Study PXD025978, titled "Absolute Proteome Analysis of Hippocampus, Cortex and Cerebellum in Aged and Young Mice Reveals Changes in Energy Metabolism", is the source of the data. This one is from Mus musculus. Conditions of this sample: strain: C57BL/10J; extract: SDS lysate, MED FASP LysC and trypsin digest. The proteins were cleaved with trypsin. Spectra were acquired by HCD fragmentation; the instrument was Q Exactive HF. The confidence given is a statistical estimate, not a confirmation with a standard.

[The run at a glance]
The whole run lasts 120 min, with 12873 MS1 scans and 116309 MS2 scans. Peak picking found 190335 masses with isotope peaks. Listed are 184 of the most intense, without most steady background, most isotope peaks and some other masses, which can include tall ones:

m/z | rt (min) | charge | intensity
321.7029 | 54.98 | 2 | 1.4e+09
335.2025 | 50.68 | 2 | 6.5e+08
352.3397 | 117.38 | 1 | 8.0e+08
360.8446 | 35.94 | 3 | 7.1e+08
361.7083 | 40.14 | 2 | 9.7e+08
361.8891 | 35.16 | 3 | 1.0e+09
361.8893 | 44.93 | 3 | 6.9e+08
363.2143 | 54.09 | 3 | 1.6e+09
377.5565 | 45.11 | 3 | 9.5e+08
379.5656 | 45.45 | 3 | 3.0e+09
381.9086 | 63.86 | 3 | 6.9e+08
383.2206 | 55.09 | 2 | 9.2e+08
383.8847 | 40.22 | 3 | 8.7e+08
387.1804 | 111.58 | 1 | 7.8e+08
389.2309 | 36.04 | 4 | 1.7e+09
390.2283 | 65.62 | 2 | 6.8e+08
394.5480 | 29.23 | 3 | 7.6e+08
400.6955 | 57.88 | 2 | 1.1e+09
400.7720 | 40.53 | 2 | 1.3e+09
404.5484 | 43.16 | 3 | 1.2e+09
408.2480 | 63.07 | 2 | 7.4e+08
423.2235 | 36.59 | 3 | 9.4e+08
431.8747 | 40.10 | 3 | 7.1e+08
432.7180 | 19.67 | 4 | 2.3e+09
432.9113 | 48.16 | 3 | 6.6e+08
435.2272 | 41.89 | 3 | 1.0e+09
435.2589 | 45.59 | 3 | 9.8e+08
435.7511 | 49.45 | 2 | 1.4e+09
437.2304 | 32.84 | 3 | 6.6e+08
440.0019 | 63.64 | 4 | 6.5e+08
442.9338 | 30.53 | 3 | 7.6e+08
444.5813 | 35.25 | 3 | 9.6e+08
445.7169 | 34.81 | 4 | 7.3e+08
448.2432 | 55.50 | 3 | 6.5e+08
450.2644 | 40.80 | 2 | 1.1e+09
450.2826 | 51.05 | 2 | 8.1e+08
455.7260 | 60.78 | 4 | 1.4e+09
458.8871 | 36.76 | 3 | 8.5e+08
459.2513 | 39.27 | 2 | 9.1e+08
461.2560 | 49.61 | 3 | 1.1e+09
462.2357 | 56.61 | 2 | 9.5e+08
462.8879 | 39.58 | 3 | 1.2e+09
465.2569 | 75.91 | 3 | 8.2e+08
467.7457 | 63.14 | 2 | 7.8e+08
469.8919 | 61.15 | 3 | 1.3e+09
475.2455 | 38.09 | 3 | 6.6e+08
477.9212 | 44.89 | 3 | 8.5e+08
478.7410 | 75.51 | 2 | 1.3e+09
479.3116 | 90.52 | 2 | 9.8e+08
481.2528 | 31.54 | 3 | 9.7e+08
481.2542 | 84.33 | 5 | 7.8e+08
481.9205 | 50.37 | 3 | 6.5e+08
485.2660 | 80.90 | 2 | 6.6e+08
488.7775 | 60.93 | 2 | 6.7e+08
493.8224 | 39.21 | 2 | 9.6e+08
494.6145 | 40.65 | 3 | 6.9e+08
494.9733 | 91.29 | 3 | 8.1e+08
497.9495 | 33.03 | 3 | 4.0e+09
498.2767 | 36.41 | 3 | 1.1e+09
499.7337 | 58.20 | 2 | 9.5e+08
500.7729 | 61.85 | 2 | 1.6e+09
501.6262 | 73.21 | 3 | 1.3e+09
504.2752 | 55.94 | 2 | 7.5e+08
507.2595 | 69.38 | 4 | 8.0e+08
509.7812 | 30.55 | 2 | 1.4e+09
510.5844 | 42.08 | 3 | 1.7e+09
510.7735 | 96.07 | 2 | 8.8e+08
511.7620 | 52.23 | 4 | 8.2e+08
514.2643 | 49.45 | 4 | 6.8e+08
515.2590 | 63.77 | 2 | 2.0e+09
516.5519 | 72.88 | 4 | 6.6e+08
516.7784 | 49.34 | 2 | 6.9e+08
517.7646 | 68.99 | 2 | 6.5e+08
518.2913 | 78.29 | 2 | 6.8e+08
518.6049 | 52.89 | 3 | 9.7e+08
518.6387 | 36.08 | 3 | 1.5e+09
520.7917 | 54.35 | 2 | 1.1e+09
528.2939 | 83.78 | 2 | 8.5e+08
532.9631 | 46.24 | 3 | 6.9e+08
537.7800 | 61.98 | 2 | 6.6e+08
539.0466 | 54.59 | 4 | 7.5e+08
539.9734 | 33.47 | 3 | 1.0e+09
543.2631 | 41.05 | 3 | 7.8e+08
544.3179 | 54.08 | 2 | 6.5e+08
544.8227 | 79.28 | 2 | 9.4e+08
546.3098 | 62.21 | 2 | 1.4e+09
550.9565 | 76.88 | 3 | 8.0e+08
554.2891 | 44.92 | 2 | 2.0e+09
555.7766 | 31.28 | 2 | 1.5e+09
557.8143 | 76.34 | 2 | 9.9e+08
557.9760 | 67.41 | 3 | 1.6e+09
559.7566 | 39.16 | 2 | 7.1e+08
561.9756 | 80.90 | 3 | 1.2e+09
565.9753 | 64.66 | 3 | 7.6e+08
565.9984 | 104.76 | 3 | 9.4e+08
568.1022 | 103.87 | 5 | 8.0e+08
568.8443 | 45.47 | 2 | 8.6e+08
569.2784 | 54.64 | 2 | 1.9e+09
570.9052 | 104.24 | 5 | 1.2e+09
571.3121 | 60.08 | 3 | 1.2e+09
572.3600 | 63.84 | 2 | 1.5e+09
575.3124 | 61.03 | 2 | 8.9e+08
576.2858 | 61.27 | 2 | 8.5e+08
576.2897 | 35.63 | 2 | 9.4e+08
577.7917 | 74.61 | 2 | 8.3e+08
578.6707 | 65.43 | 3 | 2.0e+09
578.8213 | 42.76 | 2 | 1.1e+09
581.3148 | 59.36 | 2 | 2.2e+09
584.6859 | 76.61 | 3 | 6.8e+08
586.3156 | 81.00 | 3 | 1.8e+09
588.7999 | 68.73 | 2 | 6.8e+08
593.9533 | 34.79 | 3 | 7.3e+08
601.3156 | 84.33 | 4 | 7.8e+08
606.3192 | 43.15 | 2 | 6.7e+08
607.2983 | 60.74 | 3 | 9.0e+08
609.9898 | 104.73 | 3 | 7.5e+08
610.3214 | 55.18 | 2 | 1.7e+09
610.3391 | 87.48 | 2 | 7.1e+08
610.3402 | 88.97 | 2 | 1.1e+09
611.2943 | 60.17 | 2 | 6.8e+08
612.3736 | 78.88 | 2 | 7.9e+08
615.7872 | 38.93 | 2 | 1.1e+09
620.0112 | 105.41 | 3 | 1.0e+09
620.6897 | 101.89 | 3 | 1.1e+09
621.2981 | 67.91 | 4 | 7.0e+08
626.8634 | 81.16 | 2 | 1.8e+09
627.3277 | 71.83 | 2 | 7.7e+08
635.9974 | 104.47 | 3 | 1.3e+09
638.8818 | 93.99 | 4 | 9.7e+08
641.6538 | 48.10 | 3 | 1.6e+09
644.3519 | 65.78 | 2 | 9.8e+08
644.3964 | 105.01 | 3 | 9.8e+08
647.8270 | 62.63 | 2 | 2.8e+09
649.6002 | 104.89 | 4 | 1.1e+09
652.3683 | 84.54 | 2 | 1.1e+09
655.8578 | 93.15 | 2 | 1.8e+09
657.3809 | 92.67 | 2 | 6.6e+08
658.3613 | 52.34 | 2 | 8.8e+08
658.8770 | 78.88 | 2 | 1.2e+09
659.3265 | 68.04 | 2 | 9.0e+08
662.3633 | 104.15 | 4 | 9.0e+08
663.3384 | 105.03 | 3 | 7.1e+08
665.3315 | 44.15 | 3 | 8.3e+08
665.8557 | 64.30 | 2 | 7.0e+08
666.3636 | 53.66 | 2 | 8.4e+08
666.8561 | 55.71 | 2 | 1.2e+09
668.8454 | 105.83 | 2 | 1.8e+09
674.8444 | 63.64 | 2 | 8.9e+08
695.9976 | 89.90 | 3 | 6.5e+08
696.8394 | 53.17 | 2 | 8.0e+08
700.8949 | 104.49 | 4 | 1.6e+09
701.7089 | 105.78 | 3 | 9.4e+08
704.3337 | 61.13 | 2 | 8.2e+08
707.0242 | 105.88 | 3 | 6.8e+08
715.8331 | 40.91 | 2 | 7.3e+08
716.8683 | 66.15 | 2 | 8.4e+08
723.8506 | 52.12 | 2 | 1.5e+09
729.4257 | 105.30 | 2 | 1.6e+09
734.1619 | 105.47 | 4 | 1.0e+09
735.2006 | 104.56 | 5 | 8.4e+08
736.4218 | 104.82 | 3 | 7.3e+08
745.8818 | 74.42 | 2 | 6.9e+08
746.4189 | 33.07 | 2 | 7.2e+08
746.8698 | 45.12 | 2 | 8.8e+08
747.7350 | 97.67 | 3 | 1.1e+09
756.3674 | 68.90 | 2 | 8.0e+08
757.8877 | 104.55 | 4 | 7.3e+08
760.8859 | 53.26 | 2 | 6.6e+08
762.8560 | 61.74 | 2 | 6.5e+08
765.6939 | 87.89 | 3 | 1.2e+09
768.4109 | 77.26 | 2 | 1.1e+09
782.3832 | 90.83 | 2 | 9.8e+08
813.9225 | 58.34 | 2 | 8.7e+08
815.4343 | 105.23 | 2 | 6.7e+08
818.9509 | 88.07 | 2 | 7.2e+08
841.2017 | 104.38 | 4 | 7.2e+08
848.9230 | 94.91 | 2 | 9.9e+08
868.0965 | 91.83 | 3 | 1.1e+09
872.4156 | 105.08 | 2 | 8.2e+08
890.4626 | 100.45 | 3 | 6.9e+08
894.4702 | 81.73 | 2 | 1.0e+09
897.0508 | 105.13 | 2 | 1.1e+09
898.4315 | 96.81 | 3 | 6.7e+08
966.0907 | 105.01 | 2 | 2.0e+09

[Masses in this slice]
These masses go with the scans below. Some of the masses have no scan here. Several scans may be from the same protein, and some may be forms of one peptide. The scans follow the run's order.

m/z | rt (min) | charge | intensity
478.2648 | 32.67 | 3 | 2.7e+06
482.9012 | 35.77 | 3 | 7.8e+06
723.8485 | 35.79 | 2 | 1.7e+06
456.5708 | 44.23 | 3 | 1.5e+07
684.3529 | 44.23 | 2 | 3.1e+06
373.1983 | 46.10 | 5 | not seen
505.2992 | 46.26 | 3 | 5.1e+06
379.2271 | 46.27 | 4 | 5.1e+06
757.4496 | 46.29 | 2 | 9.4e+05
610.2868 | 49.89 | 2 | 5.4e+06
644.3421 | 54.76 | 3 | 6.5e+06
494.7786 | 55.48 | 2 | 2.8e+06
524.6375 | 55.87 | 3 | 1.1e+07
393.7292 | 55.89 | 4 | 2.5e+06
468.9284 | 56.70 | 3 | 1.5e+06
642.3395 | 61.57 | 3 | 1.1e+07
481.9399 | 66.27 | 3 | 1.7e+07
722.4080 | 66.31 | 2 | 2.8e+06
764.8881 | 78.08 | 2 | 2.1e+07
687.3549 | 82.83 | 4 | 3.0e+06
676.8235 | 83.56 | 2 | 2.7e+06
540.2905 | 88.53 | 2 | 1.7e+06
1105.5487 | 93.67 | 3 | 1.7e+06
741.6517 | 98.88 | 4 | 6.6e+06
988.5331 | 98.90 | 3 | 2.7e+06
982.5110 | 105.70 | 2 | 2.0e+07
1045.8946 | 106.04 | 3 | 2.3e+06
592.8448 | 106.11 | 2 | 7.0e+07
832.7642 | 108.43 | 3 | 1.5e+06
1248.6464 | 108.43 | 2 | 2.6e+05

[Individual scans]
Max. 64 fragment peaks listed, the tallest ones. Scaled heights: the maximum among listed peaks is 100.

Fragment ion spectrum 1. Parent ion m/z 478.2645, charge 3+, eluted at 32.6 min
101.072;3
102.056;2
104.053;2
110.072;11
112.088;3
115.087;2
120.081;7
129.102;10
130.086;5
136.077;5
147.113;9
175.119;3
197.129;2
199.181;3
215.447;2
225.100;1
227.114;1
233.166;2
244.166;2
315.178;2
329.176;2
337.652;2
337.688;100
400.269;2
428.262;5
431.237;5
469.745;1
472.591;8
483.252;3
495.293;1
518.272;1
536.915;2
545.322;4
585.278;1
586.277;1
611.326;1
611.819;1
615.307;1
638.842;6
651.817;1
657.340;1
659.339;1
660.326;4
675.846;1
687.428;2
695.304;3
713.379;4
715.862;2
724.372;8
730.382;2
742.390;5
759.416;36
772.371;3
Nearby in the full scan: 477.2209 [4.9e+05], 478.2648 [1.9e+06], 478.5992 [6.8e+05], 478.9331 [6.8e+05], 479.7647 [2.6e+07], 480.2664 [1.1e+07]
Fragment ions:
175.119: y1
431.237: y4
337.688: y6++
638.842: y11++
545.322: b4
759.416: b6
657.340: y6-NH3
329.176: y6-NH3++
772.371: y7-NH3
742.390: b6-NH3
472.591: parent-NH3+++
315.178: internal SRA
101.072: Imm-Q
112.088: Imm-R-NH3
120.081: Imm-F
Candidate peptides:
1. RFQLVDSRAQGR | 0.90

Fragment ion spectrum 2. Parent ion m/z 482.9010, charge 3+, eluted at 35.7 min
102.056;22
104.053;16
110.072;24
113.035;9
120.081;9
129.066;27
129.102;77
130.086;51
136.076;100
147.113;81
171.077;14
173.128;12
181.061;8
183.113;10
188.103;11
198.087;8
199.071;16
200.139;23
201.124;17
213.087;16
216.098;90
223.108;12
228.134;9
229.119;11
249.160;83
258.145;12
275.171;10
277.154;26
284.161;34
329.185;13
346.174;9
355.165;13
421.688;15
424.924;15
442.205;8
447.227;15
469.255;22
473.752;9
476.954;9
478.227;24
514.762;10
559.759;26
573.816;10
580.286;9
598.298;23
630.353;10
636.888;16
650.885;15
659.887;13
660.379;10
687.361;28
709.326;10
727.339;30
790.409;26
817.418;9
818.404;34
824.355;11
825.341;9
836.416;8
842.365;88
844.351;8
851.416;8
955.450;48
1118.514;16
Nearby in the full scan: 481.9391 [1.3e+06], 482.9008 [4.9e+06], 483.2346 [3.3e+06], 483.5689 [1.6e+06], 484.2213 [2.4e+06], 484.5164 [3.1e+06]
Fragment ions:
147.113: y1
275.171: y2
469.255: y4
598.298: y5
727.339: y6
842.365: y7
421.688: y7++
955.450: y8
478.227: y8++
1118.514: y9
559.759: y9++
216.098: b2
329.185: b3
129.102: y1-H2O
130.086: y1-NH3
258.145: y2-NH3
580.286: y5-H2O
709.326: y6-H2O
355.165: y6-H2O++
824.355: y7-H2O
825.341: y7-NH3
198.087: b2-H2O
199.071: b2-NH3
188.103: a2
200.139: internal NI-CO
201.124: internal LD-CO
228.134: internal NI
229.119: internal LD
249.160: internal IY-CO
277.154: internal IY
102.056: Imm-E
110.072: Imm-H
136.076: Imm-Y
Candidate peptides:
1. TNIYLDEEGHQK | 0.99

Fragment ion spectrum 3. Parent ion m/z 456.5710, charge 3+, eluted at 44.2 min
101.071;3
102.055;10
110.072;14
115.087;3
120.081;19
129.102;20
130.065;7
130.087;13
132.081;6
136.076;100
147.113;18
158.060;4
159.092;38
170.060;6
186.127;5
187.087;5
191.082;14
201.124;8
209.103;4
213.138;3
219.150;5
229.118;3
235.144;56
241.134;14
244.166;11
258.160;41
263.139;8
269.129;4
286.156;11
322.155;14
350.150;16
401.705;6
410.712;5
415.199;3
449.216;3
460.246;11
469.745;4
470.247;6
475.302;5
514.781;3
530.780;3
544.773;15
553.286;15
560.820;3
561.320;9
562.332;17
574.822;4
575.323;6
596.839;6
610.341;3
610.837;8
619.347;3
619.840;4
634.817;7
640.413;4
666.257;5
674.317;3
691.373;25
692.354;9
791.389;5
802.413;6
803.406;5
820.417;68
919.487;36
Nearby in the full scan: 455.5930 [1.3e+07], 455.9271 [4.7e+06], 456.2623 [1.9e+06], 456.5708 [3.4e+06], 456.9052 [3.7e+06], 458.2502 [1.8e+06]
Fragment ions:
147.113: y1
475.302: y4
562.332: y5
691.373: y6
820.417: y7
410.712: y7++
919.487: y8
460.246: y8++
553.286: y9++
634.817: y10++
263.139: b2
449.216: b3
129.102: y1-H2O
130.087: y1-NH3
802.413: y7-H2O
401.705: y7-H2O++
544.773: y9-NH3++
235.144: a2
201.124: internal VE-CO
229.118: internal VE
258.160: internal WV-CO
286.156: internal WV
322.155: internal YW-CO
350.150: internal YW
415.199: internal WVE
102.055: Imm-E
136.076: Imm-Y
159.092: Imm-W
Candidate peptides:
1. VYWVEESTARK | 0.99

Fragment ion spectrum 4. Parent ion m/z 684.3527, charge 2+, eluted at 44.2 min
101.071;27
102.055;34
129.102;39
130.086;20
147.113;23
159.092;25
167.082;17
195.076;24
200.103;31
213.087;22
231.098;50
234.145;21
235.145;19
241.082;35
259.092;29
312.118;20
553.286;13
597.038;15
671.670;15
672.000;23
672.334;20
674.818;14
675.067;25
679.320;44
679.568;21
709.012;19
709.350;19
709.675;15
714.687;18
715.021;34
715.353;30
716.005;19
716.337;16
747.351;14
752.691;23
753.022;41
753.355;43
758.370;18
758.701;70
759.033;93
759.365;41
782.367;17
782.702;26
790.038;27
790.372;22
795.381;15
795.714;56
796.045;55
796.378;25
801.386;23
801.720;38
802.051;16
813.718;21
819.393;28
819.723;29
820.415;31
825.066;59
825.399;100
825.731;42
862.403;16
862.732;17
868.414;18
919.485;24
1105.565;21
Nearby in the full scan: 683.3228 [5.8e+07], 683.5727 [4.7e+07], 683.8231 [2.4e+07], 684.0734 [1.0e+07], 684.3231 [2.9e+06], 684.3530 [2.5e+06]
Same neutral mass as scan 3, in a different charge state and at about the same time. Shared peaks include that scan's y1, y7, y8 and y9++.
Fragment ions:
147.113: y1
820.415: y7
919.485: y8
1105.565: y9
553.286: y9++
129.102: y1-H2O
130.086: y1-NH3
235.145: a2
102.055: Imm-E
159.092: Imm-W
Candidate peptides:
1. VYWVEESTARK | 0.90

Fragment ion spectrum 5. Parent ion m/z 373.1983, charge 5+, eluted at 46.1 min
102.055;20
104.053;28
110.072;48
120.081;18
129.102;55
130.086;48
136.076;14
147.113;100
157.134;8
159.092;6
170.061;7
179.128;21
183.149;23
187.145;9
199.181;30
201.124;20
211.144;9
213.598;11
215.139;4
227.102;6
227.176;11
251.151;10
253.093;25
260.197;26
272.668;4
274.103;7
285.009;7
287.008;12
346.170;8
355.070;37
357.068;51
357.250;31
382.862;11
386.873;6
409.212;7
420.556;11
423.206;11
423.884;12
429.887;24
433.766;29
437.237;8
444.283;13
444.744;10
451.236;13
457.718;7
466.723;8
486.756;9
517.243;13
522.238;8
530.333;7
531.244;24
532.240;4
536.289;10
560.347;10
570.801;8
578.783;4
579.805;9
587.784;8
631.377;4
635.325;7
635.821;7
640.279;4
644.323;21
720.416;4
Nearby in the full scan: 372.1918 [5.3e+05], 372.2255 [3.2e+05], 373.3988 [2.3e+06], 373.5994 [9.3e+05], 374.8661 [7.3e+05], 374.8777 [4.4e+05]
Fragment ions:
147.113: y1
260.197: y2
357.250: y3
179.128: y3++
444.283: y4
227.176: b2
536.289: b9++
579.805: b10++
386.873: b10+++
644.323: b11++
429.887: b11+++
129.102: y1-H2O
130.086: y1-NH3
570.801: b10-H2O++
635.325: b11-H2O++
199.181: a2
183.149: internal PL-CO
211.144: internal PL
251.151: internal LH
253.093: internal HD
102.055: Imm-E
104.053: Imm-M
110.072: Imm-H
635.821: b11-H2O++ 13C
Candidate peptides:
1. ILHDADRIHSEMSPLK | 0.99

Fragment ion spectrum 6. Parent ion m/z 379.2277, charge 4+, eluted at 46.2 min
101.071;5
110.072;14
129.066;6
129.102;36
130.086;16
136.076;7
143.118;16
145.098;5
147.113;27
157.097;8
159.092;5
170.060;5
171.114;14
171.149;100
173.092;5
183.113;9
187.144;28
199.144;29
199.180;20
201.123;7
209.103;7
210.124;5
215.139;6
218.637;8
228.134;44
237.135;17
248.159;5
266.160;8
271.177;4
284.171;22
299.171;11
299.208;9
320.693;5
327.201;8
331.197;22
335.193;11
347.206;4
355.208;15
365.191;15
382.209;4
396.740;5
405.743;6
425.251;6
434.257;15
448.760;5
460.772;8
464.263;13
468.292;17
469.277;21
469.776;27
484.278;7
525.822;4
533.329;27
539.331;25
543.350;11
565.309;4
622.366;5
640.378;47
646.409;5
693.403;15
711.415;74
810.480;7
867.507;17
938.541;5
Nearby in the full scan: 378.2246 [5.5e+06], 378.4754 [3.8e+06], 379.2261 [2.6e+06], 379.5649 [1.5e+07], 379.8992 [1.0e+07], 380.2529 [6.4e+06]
Fragment ions:
147.113: y1
248.159: y2
335.193: y3
434.257: y4
469.277: y8++
525.822: y9++
237.135: b2
365.191: b3
464.263: b4
448.760: b7++
484.278: b8++
129.102: y1-H2O
130.086: y1-NH3
159.092: y3-H2O++
101.071: Imm-Q
110.072: Imm-H
136.076: Imm-Y
Candidate peptides:
1. VHQVLYRALVSTK | 0.99
Further peaks fit a co-eluting peptide: VVAGVATALAHK [z=3] - b2 199.144, y2 284.171, b4 327.201, y3 355.208, y4 468.292, y5 539.331, y6 640.378, y7 711.415, y8 810.480, y9 867.507, y10 938.541

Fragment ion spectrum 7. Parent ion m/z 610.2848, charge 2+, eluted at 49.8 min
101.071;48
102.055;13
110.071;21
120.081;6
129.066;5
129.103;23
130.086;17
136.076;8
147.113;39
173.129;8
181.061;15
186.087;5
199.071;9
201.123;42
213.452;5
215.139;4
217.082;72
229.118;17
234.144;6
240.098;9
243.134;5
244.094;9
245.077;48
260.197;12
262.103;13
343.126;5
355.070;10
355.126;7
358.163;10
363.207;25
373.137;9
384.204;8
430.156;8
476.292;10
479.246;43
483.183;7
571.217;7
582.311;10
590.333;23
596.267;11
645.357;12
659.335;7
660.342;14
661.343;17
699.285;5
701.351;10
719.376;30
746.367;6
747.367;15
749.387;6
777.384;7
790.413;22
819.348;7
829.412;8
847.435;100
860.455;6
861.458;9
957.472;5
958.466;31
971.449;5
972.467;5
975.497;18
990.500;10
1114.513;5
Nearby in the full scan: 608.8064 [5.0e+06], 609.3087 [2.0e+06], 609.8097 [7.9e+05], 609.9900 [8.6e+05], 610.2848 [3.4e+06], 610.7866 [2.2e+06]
Fragment ions:
147.113: y1
260.197: y2
363.207: y3
476.292: y4
590.333: y5
719.376: y6
790.413: y7
847.435: y8
975.497: y9
245.077: b2
373.137: b3
430.156: b4
129.103: y1-H2O
130.086: y1-NH3
958.466: y9-NH3
479.246: y9-H2O++
355.126: b3-H2O
483.183: b5-H2O
217.082: a2
129.066: internal GA
186.087: internal QG
244.094: internal EN
101.071: Imm-Q
102.055: Imm-E
Candidate peptides:
1. DEQGAENLCIK | 0.99

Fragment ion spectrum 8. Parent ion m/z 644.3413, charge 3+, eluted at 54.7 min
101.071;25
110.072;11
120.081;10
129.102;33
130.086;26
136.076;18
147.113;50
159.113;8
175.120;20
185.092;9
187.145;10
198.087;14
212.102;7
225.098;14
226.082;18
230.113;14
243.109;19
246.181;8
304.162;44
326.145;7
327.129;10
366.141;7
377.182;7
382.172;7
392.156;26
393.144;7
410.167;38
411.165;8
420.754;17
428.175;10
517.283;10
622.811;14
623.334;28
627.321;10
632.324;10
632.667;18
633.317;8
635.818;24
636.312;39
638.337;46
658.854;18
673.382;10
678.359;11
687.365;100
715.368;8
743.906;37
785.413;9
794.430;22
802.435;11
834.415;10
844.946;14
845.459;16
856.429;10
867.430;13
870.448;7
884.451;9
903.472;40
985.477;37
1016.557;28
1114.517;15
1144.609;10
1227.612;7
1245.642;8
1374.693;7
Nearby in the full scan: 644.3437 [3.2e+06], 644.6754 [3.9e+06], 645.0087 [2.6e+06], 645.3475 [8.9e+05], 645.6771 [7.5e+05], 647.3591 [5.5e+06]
Fragment ions:
147.113: y1
246.181: y2
517.283: y5
673.382: y6
903.472: y8
1016.557: y9
1144.609: y10
623.334: y11++
658.854: y12++
687.365: y13++
743.906: y14++
794.430: y15++
844.946: y16++
243.109: b2
129.102: y1-H2O
130.086: y1-NH3
678.359: y13-H2O++
225.098: b2-H2O
226.082: b2-NH3
326.145: b3-H2O
327.129: b3-NH3
428.175: b4-NH3
834.415: b16-H2O++
101.071: a1
638.337: parent-H2O+++
212.102: internal TQ-H2O
230.113: internal TQ
Candidate peptides:
1. QNTTLGATQLTERPACVK | 0.99

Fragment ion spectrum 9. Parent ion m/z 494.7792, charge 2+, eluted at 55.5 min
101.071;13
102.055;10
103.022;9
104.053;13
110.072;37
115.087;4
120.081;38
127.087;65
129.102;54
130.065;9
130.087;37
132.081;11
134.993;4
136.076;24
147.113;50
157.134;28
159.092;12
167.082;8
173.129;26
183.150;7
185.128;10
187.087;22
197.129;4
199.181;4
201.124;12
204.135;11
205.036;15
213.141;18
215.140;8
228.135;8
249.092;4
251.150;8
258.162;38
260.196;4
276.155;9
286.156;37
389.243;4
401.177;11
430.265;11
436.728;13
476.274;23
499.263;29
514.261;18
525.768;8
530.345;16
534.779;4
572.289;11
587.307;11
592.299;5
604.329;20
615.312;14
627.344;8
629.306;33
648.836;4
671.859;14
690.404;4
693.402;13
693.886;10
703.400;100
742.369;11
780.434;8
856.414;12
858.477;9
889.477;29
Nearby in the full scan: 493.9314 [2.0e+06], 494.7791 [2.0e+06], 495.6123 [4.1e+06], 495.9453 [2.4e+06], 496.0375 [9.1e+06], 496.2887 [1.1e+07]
Fragment ions:
147.113: y1
276.155: y2
389.243: y3
476.274: y4
604.329: y5
703.400: y6
889.477: y7
286.156: b2
129.102: y1-H2O
130.087: y1-NH3
587.307: y5-NH3
436.728: y7-NH3++
258.162: a2
101.071: Imm-Q
102.055: Imm-E
159.092: Imm-W
Candidate peptides:
1. VWVQSLEK | 0.99

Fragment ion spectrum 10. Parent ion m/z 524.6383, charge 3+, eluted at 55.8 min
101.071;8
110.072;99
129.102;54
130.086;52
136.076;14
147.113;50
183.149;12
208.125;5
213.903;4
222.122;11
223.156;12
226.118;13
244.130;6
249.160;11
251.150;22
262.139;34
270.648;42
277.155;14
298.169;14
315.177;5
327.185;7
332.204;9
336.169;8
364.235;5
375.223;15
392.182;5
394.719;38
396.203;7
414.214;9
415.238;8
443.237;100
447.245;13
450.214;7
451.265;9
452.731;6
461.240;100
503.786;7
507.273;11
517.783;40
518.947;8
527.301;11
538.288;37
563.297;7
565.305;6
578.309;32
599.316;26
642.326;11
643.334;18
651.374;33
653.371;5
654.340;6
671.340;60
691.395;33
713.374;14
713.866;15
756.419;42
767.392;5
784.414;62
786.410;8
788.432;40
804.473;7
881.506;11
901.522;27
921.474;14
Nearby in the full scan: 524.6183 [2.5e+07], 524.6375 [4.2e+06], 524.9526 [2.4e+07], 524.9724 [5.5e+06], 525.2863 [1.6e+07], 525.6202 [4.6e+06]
Fragment ions:
147.113: y1
507.273: y4
578.309: y5
691.395: y6
804.473: y7
901.522: y8
451.265: y8++
881.506: b8
129.102: y1-H2O
130.086: y1-NH3
653.371: b6-H2O
654.340: b6-NH3
327.185: b6-H2O++
101.071: Imm-Q
Candidate peptides:
1. KVDLSQPLIATCRK | 0.90

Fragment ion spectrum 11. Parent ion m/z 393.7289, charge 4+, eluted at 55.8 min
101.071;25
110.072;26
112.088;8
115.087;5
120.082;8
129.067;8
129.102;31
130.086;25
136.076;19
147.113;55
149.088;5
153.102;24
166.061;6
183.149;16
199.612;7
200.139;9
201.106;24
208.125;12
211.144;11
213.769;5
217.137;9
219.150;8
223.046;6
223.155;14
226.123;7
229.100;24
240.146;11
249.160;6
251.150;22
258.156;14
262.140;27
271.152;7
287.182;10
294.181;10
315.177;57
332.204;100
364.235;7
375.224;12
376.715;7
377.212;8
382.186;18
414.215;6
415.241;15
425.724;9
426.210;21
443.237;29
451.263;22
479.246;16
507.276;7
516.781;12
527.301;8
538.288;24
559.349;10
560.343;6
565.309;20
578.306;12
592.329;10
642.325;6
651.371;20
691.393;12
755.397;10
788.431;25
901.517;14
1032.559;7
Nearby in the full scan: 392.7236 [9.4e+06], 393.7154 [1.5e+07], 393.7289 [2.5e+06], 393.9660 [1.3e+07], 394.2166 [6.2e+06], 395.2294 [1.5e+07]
The same neutral mass as scan 10, at another charge and at about the same time. Shared peaks include scan 10's y1, y4, y5, y6, y8 and y8++.
Fragment ions:
147.113: y1
507.276: y4
578.306: y5
691.393: y6
901.517: y8
451.263: y8++
129.102: y1-H2O
130.086: y1-NH3
211.144: b2-NH3
101.071: Imm-Q
112.088: Imm-R-NH3
Candidate peptides:
1. KVDLSQPLIATCRK | 0.90

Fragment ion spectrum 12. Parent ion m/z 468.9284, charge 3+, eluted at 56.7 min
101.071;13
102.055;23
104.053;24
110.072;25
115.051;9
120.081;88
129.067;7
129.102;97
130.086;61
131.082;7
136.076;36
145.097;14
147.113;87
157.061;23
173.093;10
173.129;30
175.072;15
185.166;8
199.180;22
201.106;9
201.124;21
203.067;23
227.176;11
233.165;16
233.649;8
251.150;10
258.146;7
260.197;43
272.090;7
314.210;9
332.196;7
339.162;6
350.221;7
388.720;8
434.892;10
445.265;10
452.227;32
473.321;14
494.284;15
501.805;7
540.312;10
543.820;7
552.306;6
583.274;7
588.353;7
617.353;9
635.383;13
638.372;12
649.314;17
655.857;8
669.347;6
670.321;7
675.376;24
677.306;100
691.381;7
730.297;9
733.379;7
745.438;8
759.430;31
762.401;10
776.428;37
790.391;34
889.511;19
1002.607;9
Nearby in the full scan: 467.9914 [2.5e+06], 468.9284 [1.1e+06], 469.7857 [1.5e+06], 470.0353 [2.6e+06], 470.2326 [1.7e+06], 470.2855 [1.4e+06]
Fragment ions:
147.113: y1
260.197: y2
473.321: y4
588.353: y5
675.376: y6
776.428: y7
388.720: y7++
889.511: y8
445.265: y8++
1002.607: y9
501.805: y9++
203.067: b2
129.102: y1-H2O
130.086: y1-NH3
272.090: b3-H2O
175.072: a2
314.210: internal SIL
Candidate peptides:
1. SDSILLTSDGRIK | 0.99

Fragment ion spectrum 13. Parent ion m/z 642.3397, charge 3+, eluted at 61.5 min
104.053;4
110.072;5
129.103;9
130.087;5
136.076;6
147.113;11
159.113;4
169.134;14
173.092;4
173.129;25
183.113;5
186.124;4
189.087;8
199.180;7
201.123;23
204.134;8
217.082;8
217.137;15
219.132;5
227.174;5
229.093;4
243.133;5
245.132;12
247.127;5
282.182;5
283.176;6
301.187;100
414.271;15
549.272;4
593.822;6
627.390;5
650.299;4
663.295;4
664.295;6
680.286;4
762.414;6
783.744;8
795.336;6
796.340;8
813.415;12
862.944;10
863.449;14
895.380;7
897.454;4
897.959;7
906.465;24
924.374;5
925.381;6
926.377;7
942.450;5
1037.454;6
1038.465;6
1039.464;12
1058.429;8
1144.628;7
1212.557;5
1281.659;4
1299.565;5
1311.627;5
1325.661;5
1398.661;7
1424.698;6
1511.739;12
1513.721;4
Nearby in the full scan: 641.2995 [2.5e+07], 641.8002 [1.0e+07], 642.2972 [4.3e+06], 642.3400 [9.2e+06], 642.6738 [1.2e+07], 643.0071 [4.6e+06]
Fragment ions:
147.113: y1
204.134: y2
301.187: y3
414.271: y4
627.390: y6
1144.628: y11
813.415: y15++
862.944: y16++
906.465: y17++
201.123: b2
1511.739: b14
129.103: y1-H2O
130.087: y1-NH3
186.124: y2-H2O
283.176: y3-H2O
897.454: y17-H2O++
897.959: y17-NH3++
183.113: b2-H2O
282.182: b3-H2O
173.129: a2
189.087: internal ST
217.082: internal SE
110.072: Imm-H
863.449: y16++ 13C
Candidate peptides:
1. ISVTNEHSESTLNVLPGK | 0.99

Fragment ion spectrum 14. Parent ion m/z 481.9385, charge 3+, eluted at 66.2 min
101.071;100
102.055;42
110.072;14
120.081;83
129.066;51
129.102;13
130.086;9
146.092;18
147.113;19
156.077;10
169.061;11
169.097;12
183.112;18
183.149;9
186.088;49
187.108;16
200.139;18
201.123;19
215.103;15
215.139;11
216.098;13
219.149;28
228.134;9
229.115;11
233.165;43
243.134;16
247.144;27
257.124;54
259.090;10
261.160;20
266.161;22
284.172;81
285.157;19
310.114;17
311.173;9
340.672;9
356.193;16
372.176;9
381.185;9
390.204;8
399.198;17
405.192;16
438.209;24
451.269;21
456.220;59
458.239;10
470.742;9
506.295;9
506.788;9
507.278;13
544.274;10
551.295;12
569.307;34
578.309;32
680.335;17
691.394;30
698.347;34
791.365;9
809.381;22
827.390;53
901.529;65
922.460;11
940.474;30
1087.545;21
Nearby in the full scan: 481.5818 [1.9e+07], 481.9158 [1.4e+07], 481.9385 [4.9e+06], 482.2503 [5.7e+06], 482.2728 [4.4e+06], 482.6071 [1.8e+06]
Relative to scan 11, the neutral mass is about 128.09 Da lighter. The peaks in common include scan 11's y1, y4, y5, y6, y8 and y8++.
Fragment ions:
147.113: y1
507.278: y4
578.309: y5
691.394: y6
901.529: y8
451.269: y8++
215.103: b2
129.102: y1-H2O
130.086: y1-NH3
506.295: y9-H2O++
506.788: y9-NH3++
187.108: a2
101.071: Imm-Q
Candidate peptides:
1. VDLSQPLIATCRK | 0.99

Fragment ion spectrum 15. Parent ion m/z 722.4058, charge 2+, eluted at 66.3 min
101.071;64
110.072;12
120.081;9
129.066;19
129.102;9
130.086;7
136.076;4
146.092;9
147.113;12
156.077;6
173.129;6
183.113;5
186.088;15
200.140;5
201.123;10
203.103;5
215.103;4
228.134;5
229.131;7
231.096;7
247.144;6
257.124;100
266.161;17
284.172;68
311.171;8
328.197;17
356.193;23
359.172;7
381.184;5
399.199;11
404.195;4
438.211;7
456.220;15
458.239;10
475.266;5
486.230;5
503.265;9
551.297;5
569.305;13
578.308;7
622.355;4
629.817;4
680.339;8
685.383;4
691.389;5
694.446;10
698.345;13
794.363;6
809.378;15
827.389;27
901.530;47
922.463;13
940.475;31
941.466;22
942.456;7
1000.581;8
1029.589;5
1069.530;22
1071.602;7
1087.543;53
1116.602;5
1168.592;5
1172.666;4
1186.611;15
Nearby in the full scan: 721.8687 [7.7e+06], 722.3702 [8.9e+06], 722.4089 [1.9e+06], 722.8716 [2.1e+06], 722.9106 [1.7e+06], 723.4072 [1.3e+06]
The same neutral mass as scan 14, in a different charge state and at about the same time. Shared peaks include scan 14's b2, y1, y5, y6 and y8.
Fragment ions:
147.113: y1
578.308: y5
691.389: y6
901.530: y8
1029.589: y9
215.103: b2
129.102: y1-H2O
130.086: y1-NH3
101.071: Imm-Q
Candidate peptides:
1. VDLSQPLIATCRK | 0.90

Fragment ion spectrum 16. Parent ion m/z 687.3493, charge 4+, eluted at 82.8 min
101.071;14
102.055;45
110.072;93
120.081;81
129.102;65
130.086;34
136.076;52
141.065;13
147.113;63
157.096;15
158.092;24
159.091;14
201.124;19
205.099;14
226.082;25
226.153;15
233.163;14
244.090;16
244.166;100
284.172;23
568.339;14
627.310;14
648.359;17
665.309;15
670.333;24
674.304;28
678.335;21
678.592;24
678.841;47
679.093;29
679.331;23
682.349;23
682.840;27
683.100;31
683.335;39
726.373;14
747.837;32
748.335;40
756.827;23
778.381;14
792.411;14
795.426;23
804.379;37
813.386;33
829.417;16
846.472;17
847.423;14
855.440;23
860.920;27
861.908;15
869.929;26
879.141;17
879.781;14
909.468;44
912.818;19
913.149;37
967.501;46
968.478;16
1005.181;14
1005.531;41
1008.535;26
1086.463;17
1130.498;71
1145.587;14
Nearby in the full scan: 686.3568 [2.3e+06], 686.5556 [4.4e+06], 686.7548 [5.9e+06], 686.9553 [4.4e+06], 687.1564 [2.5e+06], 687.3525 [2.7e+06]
Fragment ions:
147.113: y1
284.172: y2
648.359: y5
795.426: y6
909.468: y7
1008.535: y8
244.090: b2
756.827: b12++
813.386: b13++
869.929: b14++
129.102: y1-H2O
130.086: y1-NH3
226.082: b2-H2O
674.304: b11-H2O++
747.837: b12-H2O++
748.335: b12-NH3++
804.379: b13-H2O++
860.920: b14-H2O++
102.055: a1
682.840: parent-H2O++++
683.100: parent-NH3++++
101.071: Imm-Q
110.072: Imm-H
120.081: Imm-F
Candidate peptides:
1. ENEEELERHAQFLLVNFNHIHK | 0.90

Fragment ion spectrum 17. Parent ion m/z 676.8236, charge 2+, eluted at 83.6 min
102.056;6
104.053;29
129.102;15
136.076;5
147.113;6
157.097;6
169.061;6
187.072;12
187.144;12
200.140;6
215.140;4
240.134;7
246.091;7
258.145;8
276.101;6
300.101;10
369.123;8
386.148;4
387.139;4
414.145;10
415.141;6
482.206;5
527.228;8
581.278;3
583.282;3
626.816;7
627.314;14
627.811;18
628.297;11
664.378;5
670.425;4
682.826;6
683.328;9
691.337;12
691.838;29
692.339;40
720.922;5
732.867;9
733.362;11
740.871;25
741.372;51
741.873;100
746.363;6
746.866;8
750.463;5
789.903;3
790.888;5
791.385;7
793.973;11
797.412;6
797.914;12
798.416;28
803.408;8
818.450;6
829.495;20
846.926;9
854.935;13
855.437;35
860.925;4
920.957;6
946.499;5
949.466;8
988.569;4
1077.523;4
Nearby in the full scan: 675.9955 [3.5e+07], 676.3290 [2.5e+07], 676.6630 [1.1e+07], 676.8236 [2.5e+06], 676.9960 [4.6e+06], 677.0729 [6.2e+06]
Fragment ions:
147.113: y1
818.450: y8
946.499: y9
1077.523: y10
276.101: b3
129.102: y1-H2O
104.053: Imm-M
Candidate peptides:
1. SGMMQCVIAVADK | 0.90

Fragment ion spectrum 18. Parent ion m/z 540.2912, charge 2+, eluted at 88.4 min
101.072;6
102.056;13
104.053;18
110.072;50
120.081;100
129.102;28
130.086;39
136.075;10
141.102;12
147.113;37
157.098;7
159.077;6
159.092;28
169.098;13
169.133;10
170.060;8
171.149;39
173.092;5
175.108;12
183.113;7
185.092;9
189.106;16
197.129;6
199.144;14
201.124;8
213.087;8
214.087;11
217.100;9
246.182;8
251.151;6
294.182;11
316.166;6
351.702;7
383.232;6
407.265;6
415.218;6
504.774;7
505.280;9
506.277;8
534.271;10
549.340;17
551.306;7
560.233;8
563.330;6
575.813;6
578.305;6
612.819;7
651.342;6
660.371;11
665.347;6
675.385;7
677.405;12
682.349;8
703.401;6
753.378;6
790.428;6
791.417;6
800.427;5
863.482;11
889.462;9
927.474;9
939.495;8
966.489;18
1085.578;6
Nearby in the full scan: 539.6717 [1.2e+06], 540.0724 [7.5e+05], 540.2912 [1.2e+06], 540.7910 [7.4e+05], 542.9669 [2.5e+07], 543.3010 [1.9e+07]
Fragment ions:
147.113: y1
294.182: y2
407.265: y3
549.340: y5
677.405: y6
863.482: y7
966.489: y8
217.100: b2
129.102: y1-H2O
130.086: y1-NH3
660.371: y6-NH3
189.106: a2
101.072: Imm-Q
120.081: Imm-F
159.092: Imm-W
Candidate peptides:
1. ICWQAAIFK | 0.99

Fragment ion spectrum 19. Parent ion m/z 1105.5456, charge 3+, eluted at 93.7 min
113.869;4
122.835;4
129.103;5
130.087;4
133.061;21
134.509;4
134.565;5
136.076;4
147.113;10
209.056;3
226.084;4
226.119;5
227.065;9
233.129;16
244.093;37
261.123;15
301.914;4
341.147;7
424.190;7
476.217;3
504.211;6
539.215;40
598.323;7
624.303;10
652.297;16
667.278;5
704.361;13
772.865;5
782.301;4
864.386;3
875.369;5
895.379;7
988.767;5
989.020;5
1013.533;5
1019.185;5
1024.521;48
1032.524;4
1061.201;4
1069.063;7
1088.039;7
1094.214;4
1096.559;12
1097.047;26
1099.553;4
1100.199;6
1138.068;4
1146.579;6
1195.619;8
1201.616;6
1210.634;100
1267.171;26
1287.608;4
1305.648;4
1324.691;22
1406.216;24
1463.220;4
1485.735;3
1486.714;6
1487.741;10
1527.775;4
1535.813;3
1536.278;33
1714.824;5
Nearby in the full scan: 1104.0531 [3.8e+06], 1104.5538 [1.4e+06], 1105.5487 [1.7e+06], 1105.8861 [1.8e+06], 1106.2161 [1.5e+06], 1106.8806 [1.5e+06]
Fragment ions:
147.113: y1
1195.619: y10
598.323: y10++
704.361: y12++
1069.063: y18++
1210.634: y21++
1267.171: y22++
1324.691: y23++
1406.216: y24++
1487.741: y25++
1536.278: y26++
1024.521: y26+++
244.093: b2
341.147: b3
504.211: b4
667.278: b5
782.301: b6
895.379: b7
129.103: y1-H2O
130.087: y1-NH3
1201.616: y21-H2O++
1527.775: y26-NH3++
226.084: b2-H2O
227.065: b2-NH3
476.217: a4
1099.553: parent-H2O+++
226.119: internal QP
233.129: internal PY-CO
261.123: internal PY
424.190: internal PYY
539.215: internal PYYD
652.297: internal PYYDI
136.076: Imm-Y
Candidate peptides:
1. DQPYYDIPDAPYRITVPDTYEARESIVK | 0.90

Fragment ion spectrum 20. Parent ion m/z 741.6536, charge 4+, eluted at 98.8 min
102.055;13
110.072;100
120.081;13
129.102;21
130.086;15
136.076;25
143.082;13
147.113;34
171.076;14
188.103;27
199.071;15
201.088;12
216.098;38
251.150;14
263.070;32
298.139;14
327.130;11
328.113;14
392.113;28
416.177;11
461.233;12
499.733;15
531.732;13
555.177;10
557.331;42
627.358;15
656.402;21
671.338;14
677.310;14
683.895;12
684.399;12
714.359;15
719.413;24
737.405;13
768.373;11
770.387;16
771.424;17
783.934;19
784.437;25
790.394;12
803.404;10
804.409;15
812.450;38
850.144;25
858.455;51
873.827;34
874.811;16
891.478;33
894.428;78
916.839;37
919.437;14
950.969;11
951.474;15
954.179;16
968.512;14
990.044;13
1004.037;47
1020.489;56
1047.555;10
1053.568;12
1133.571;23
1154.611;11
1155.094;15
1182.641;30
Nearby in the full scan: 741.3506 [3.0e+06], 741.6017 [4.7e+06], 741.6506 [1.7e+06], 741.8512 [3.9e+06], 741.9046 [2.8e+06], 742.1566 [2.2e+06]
Fragment ions:
147.113: y1
557.331: y5
656.402: y6
771.424: y7
858.455: y8
1182.641: y12
783.934: y15++
812.450: y23+++
850.144: y24+++
873.827: y25+++
916.839: y26+++
216.098: b2
416.177: b4
891.478: b16++
968.512: b18++
1004.037: b19++
1053.568: b20++
1154.611: b22++
129.102: y1-H2O
130.086: y1-NH3
199.071: b2-NH3
327.130: b3-H2O
328.113: b3-NH3
188.103: a2
737.405: parent-NH3++++
201.088: internal EA
298.139: internal PEA
102.055: Imm-E
784.437: y15++ 13C
Candidate peptides:
1. NTEAIGNEVTRLVRLDPGAVSDVPEAIK | 0.90
Further peaks fit a co-eluting peptide: M(ox)DEYVASLHLPSFDAHLTELTDDQAK [z=4] - b2 263.070, b3 392.113, y4 461.233, b4 555.177, y6 677.310, y7 790.394, y8 919.437, y9 1020.489, y10 1133.571

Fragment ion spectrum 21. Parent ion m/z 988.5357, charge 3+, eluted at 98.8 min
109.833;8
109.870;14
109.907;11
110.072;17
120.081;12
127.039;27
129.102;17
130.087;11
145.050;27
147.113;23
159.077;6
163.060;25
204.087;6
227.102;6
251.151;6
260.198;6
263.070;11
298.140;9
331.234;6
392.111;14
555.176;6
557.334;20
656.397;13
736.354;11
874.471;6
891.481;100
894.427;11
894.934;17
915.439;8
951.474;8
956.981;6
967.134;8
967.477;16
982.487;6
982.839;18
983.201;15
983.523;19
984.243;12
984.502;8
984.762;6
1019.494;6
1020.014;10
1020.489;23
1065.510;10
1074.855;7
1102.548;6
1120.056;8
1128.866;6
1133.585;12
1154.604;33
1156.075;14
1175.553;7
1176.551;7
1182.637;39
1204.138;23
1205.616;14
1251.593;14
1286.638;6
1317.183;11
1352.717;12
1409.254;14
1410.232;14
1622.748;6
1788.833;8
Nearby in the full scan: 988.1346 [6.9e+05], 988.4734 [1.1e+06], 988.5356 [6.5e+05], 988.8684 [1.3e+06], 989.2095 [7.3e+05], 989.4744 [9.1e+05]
Same neutral mass as scan 20, in a different charge state and at about the same time. Shared peaks include scan 20's b16++, b22++, y1, y5, y6 and y12.
Fragment ions:
147.113: y1
260.198: y2
331.234: y3
557.334: y5
656.397: y6
1182.637: y12
891.481: b16++
1154.604: b22++
1204.138: b23++
1317.183: b25++
1352.717: b26++
1409.254: b27++
129.102: y1-H2O
130.087: y1-NH3
298.140: internal PEA
Candidate peptides:
1. NTEAIGNEVTRLVRLDPGAVSDVPEAIK | 0.60

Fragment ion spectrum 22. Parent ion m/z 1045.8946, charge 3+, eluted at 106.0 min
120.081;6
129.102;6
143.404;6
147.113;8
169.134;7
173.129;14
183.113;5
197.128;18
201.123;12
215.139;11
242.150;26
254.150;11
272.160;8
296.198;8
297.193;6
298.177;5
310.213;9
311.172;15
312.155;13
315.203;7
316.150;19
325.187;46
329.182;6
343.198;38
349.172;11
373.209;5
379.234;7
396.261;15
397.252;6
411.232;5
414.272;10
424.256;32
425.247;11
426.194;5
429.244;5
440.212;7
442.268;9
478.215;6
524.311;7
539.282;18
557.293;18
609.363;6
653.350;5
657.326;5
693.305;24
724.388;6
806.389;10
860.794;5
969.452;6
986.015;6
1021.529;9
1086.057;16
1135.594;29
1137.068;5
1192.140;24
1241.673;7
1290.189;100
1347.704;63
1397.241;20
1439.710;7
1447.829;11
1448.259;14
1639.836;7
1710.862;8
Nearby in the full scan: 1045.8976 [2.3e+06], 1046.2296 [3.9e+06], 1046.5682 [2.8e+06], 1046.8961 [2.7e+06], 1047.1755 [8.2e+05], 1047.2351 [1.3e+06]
Fragment ions:
147.113: y1
349.172: y3
478.215: y4
693.305: y6
806.389: y7
969.452: y8
1439.710: y12
1639.836: y14
1710.862: y15
986.015: y17++
1021.529: y18++
1086.057: y19++
1135.594: y20++
1192.140: y21++
1241.673: y22++
1290.189: y23++
1347.704: y24++
1397.241: y25++
242.150: b3
343.198: b4
442.268: b5
557.293: b6
129.102: y1-H2O
325.187: b4-H2O
424.256: b5-H2O
539.282: b6-H2O
315.203: a4
414.272: a5
169.134: internal PV-CO
173.129: internal TV-CO
183.113: internal TV-H2O
197.128: internal PV
201.123: internal TV
215.139: internal LT
254.150: internal GLT-H2O
272.160: internal GLT
310.213: internal PVI
311.172: internal ISQ-H2O
312.155: internal VDP
316.150: internal TVD
329.182: internal ISQ
609.363: internal PVIVEA
120.081: Imm-F
Candidate peptides:
1. AGLTVDPVIVEAFLASLSNRLYISQESDK | 0.99

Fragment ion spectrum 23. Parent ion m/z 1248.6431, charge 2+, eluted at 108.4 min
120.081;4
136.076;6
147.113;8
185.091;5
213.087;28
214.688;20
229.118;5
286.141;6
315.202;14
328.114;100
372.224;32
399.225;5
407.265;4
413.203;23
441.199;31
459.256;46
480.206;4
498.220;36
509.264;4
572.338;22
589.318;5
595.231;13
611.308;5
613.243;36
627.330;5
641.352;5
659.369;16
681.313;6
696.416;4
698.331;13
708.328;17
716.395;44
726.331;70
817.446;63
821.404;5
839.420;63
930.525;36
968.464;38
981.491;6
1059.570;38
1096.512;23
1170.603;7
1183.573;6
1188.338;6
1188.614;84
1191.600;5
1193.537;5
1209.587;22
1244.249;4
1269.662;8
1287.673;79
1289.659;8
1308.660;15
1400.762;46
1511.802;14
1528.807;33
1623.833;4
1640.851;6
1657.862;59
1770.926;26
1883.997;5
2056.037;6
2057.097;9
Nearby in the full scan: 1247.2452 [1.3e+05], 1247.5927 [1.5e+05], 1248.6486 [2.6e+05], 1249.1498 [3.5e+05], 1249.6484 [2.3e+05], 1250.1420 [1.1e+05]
Fragment ions:
147.113: y1
315.202: y3
372.224: y4
459.256: y5
572.338: y6
659.369: y7
716.395: y8
817.446: y9
930.525: y10
1059.570: y11
1188.614: y12
1287.673: y13
1400.762: y14
1528.807: y15
1657.862: y16
1770.926: y17
1883.997: y18
213.087: b2
328.114: b3
441.199: b4
498.220: b5
613.243: b6
726.331: b7
839.420: b8
968.464: b9
1096.512: b10
1209.587: b11
1308.660: b12
641.352: y7-H2O
1170.603: y12-H2O
1269.662: y13-H2O
1511.802: y15-NH3
1640.851: y16-NH3
480.206: b5-H2O
595.231: b6-H2O
708.328: b7-H2O
821.404: b8-H2O
1191.600: b11-H2O
185.091: a2
413.203: a4
698.331: a7
229.118: internal DI
286.141: internal DIG
399.225: internal IGDL
Candidate peptides:
1. DPDIGDLLEQLVEEITGSLSGPAK | 0.99

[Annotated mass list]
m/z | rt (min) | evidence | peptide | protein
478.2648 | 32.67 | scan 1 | RFQLVDSRAQGR | Tst
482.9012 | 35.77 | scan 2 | TNIYLDEEGHQK | Pi4ka
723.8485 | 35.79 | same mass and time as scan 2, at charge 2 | TNIYLDEEGHQK | Pi4ka
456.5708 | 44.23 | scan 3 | VYWVEESTARK | Pi4ka
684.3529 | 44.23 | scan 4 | VYWVEESTARK | Pi4ka
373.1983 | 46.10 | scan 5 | ILHDADRIHSEMSPLK | Pi4ka
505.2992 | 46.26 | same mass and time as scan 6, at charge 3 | VHQVLYRALVSTK | Tst
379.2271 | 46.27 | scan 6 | VHQVLYRALVSTK | Tst
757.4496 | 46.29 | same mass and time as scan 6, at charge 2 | VHQVLYRALVSTK | Tst
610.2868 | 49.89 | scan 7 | DEQGAENLCIK | Pi4ka
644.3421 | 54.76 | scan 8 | QNTTLGATQLTERPACVK | Pi4ka
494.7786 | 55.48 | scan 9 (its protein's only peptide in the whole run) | VWVQSLEK | Atf2 (rests on one peptide)
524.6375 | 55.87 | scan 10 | KVDLSQPLIATCRK | Tst
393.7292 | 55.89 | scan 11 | KVDLSQPLIATCRK | Tst
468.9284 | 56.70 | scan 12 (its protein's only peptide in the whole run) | SDSILLTSDGRIK | Pak5 (rests on one peptide)
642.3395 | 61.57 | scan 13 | ISVTNEHSESTLNVLPGK | Pi4ka
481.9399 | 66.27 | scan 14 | VDLSQPLIATCRK | Tst
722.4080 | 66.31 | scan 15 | VDLSQPLIATCRK | Tst
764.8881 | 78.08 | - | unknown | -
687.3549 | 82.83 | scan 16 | ENEEELERHAQFLLVNFNHIHK | Pi4ka
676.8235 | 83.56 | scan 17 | SGMMQCVIAVADK | Pi4ka
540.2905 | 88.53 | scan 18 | ICWQAAIFK | Pi4ka
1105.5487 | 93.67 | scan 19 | DQPYYDIPDAPYRITVPDTYEARESIVK | Pi4ka
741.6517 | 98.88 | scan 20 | NTEAIGNEVTRLVRLDPGAVSDVPEAIK | Pi4ka
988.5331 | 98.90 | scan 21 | NTEAIGNEVTRLVRLDPGAVSDVPEAIK (uncertain) | Pi4ka, if the peptide is right
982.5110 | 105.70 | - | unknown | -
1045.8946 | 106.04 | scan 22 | AGLTVDPVIVEAFLASLSNRLYISQESDK | Pi4ka
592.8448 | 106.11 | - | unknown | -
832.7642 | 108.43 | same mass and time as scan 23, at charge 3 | DPDIGDLLEQLVEEITGSLSGPAK | Pi4ka
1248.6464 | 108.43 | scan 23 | DPDIGDLLEQLVEEITGSLSGPAK | Pi4ka

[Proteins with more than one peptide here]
- Scans 1, 6, 10, 11, 14 and 15: 4 peptides of Thiosulfate sulfurtransferase (Tst, P52196). These scans cover residues 2-14, 176-187 and 237-250 of its 297 residues.
- Scans 2, 3, 4, 5, 7, 8, 13, 16, 17, 18, 19, 20, 22 and 23: 13 peptides of Phosphatidylinositol 4-kinase alpha (Pi4ka, E9Q3L2). These scans cover residues 113-123, 420-435, 454-464, 541-558, 582-610, 933-945, 962-983, 1031-1058, 1119-1136, 1567-1594, 1696-1731 and 1845-1853 of its 2105 residues. Scan 21 may belong here too.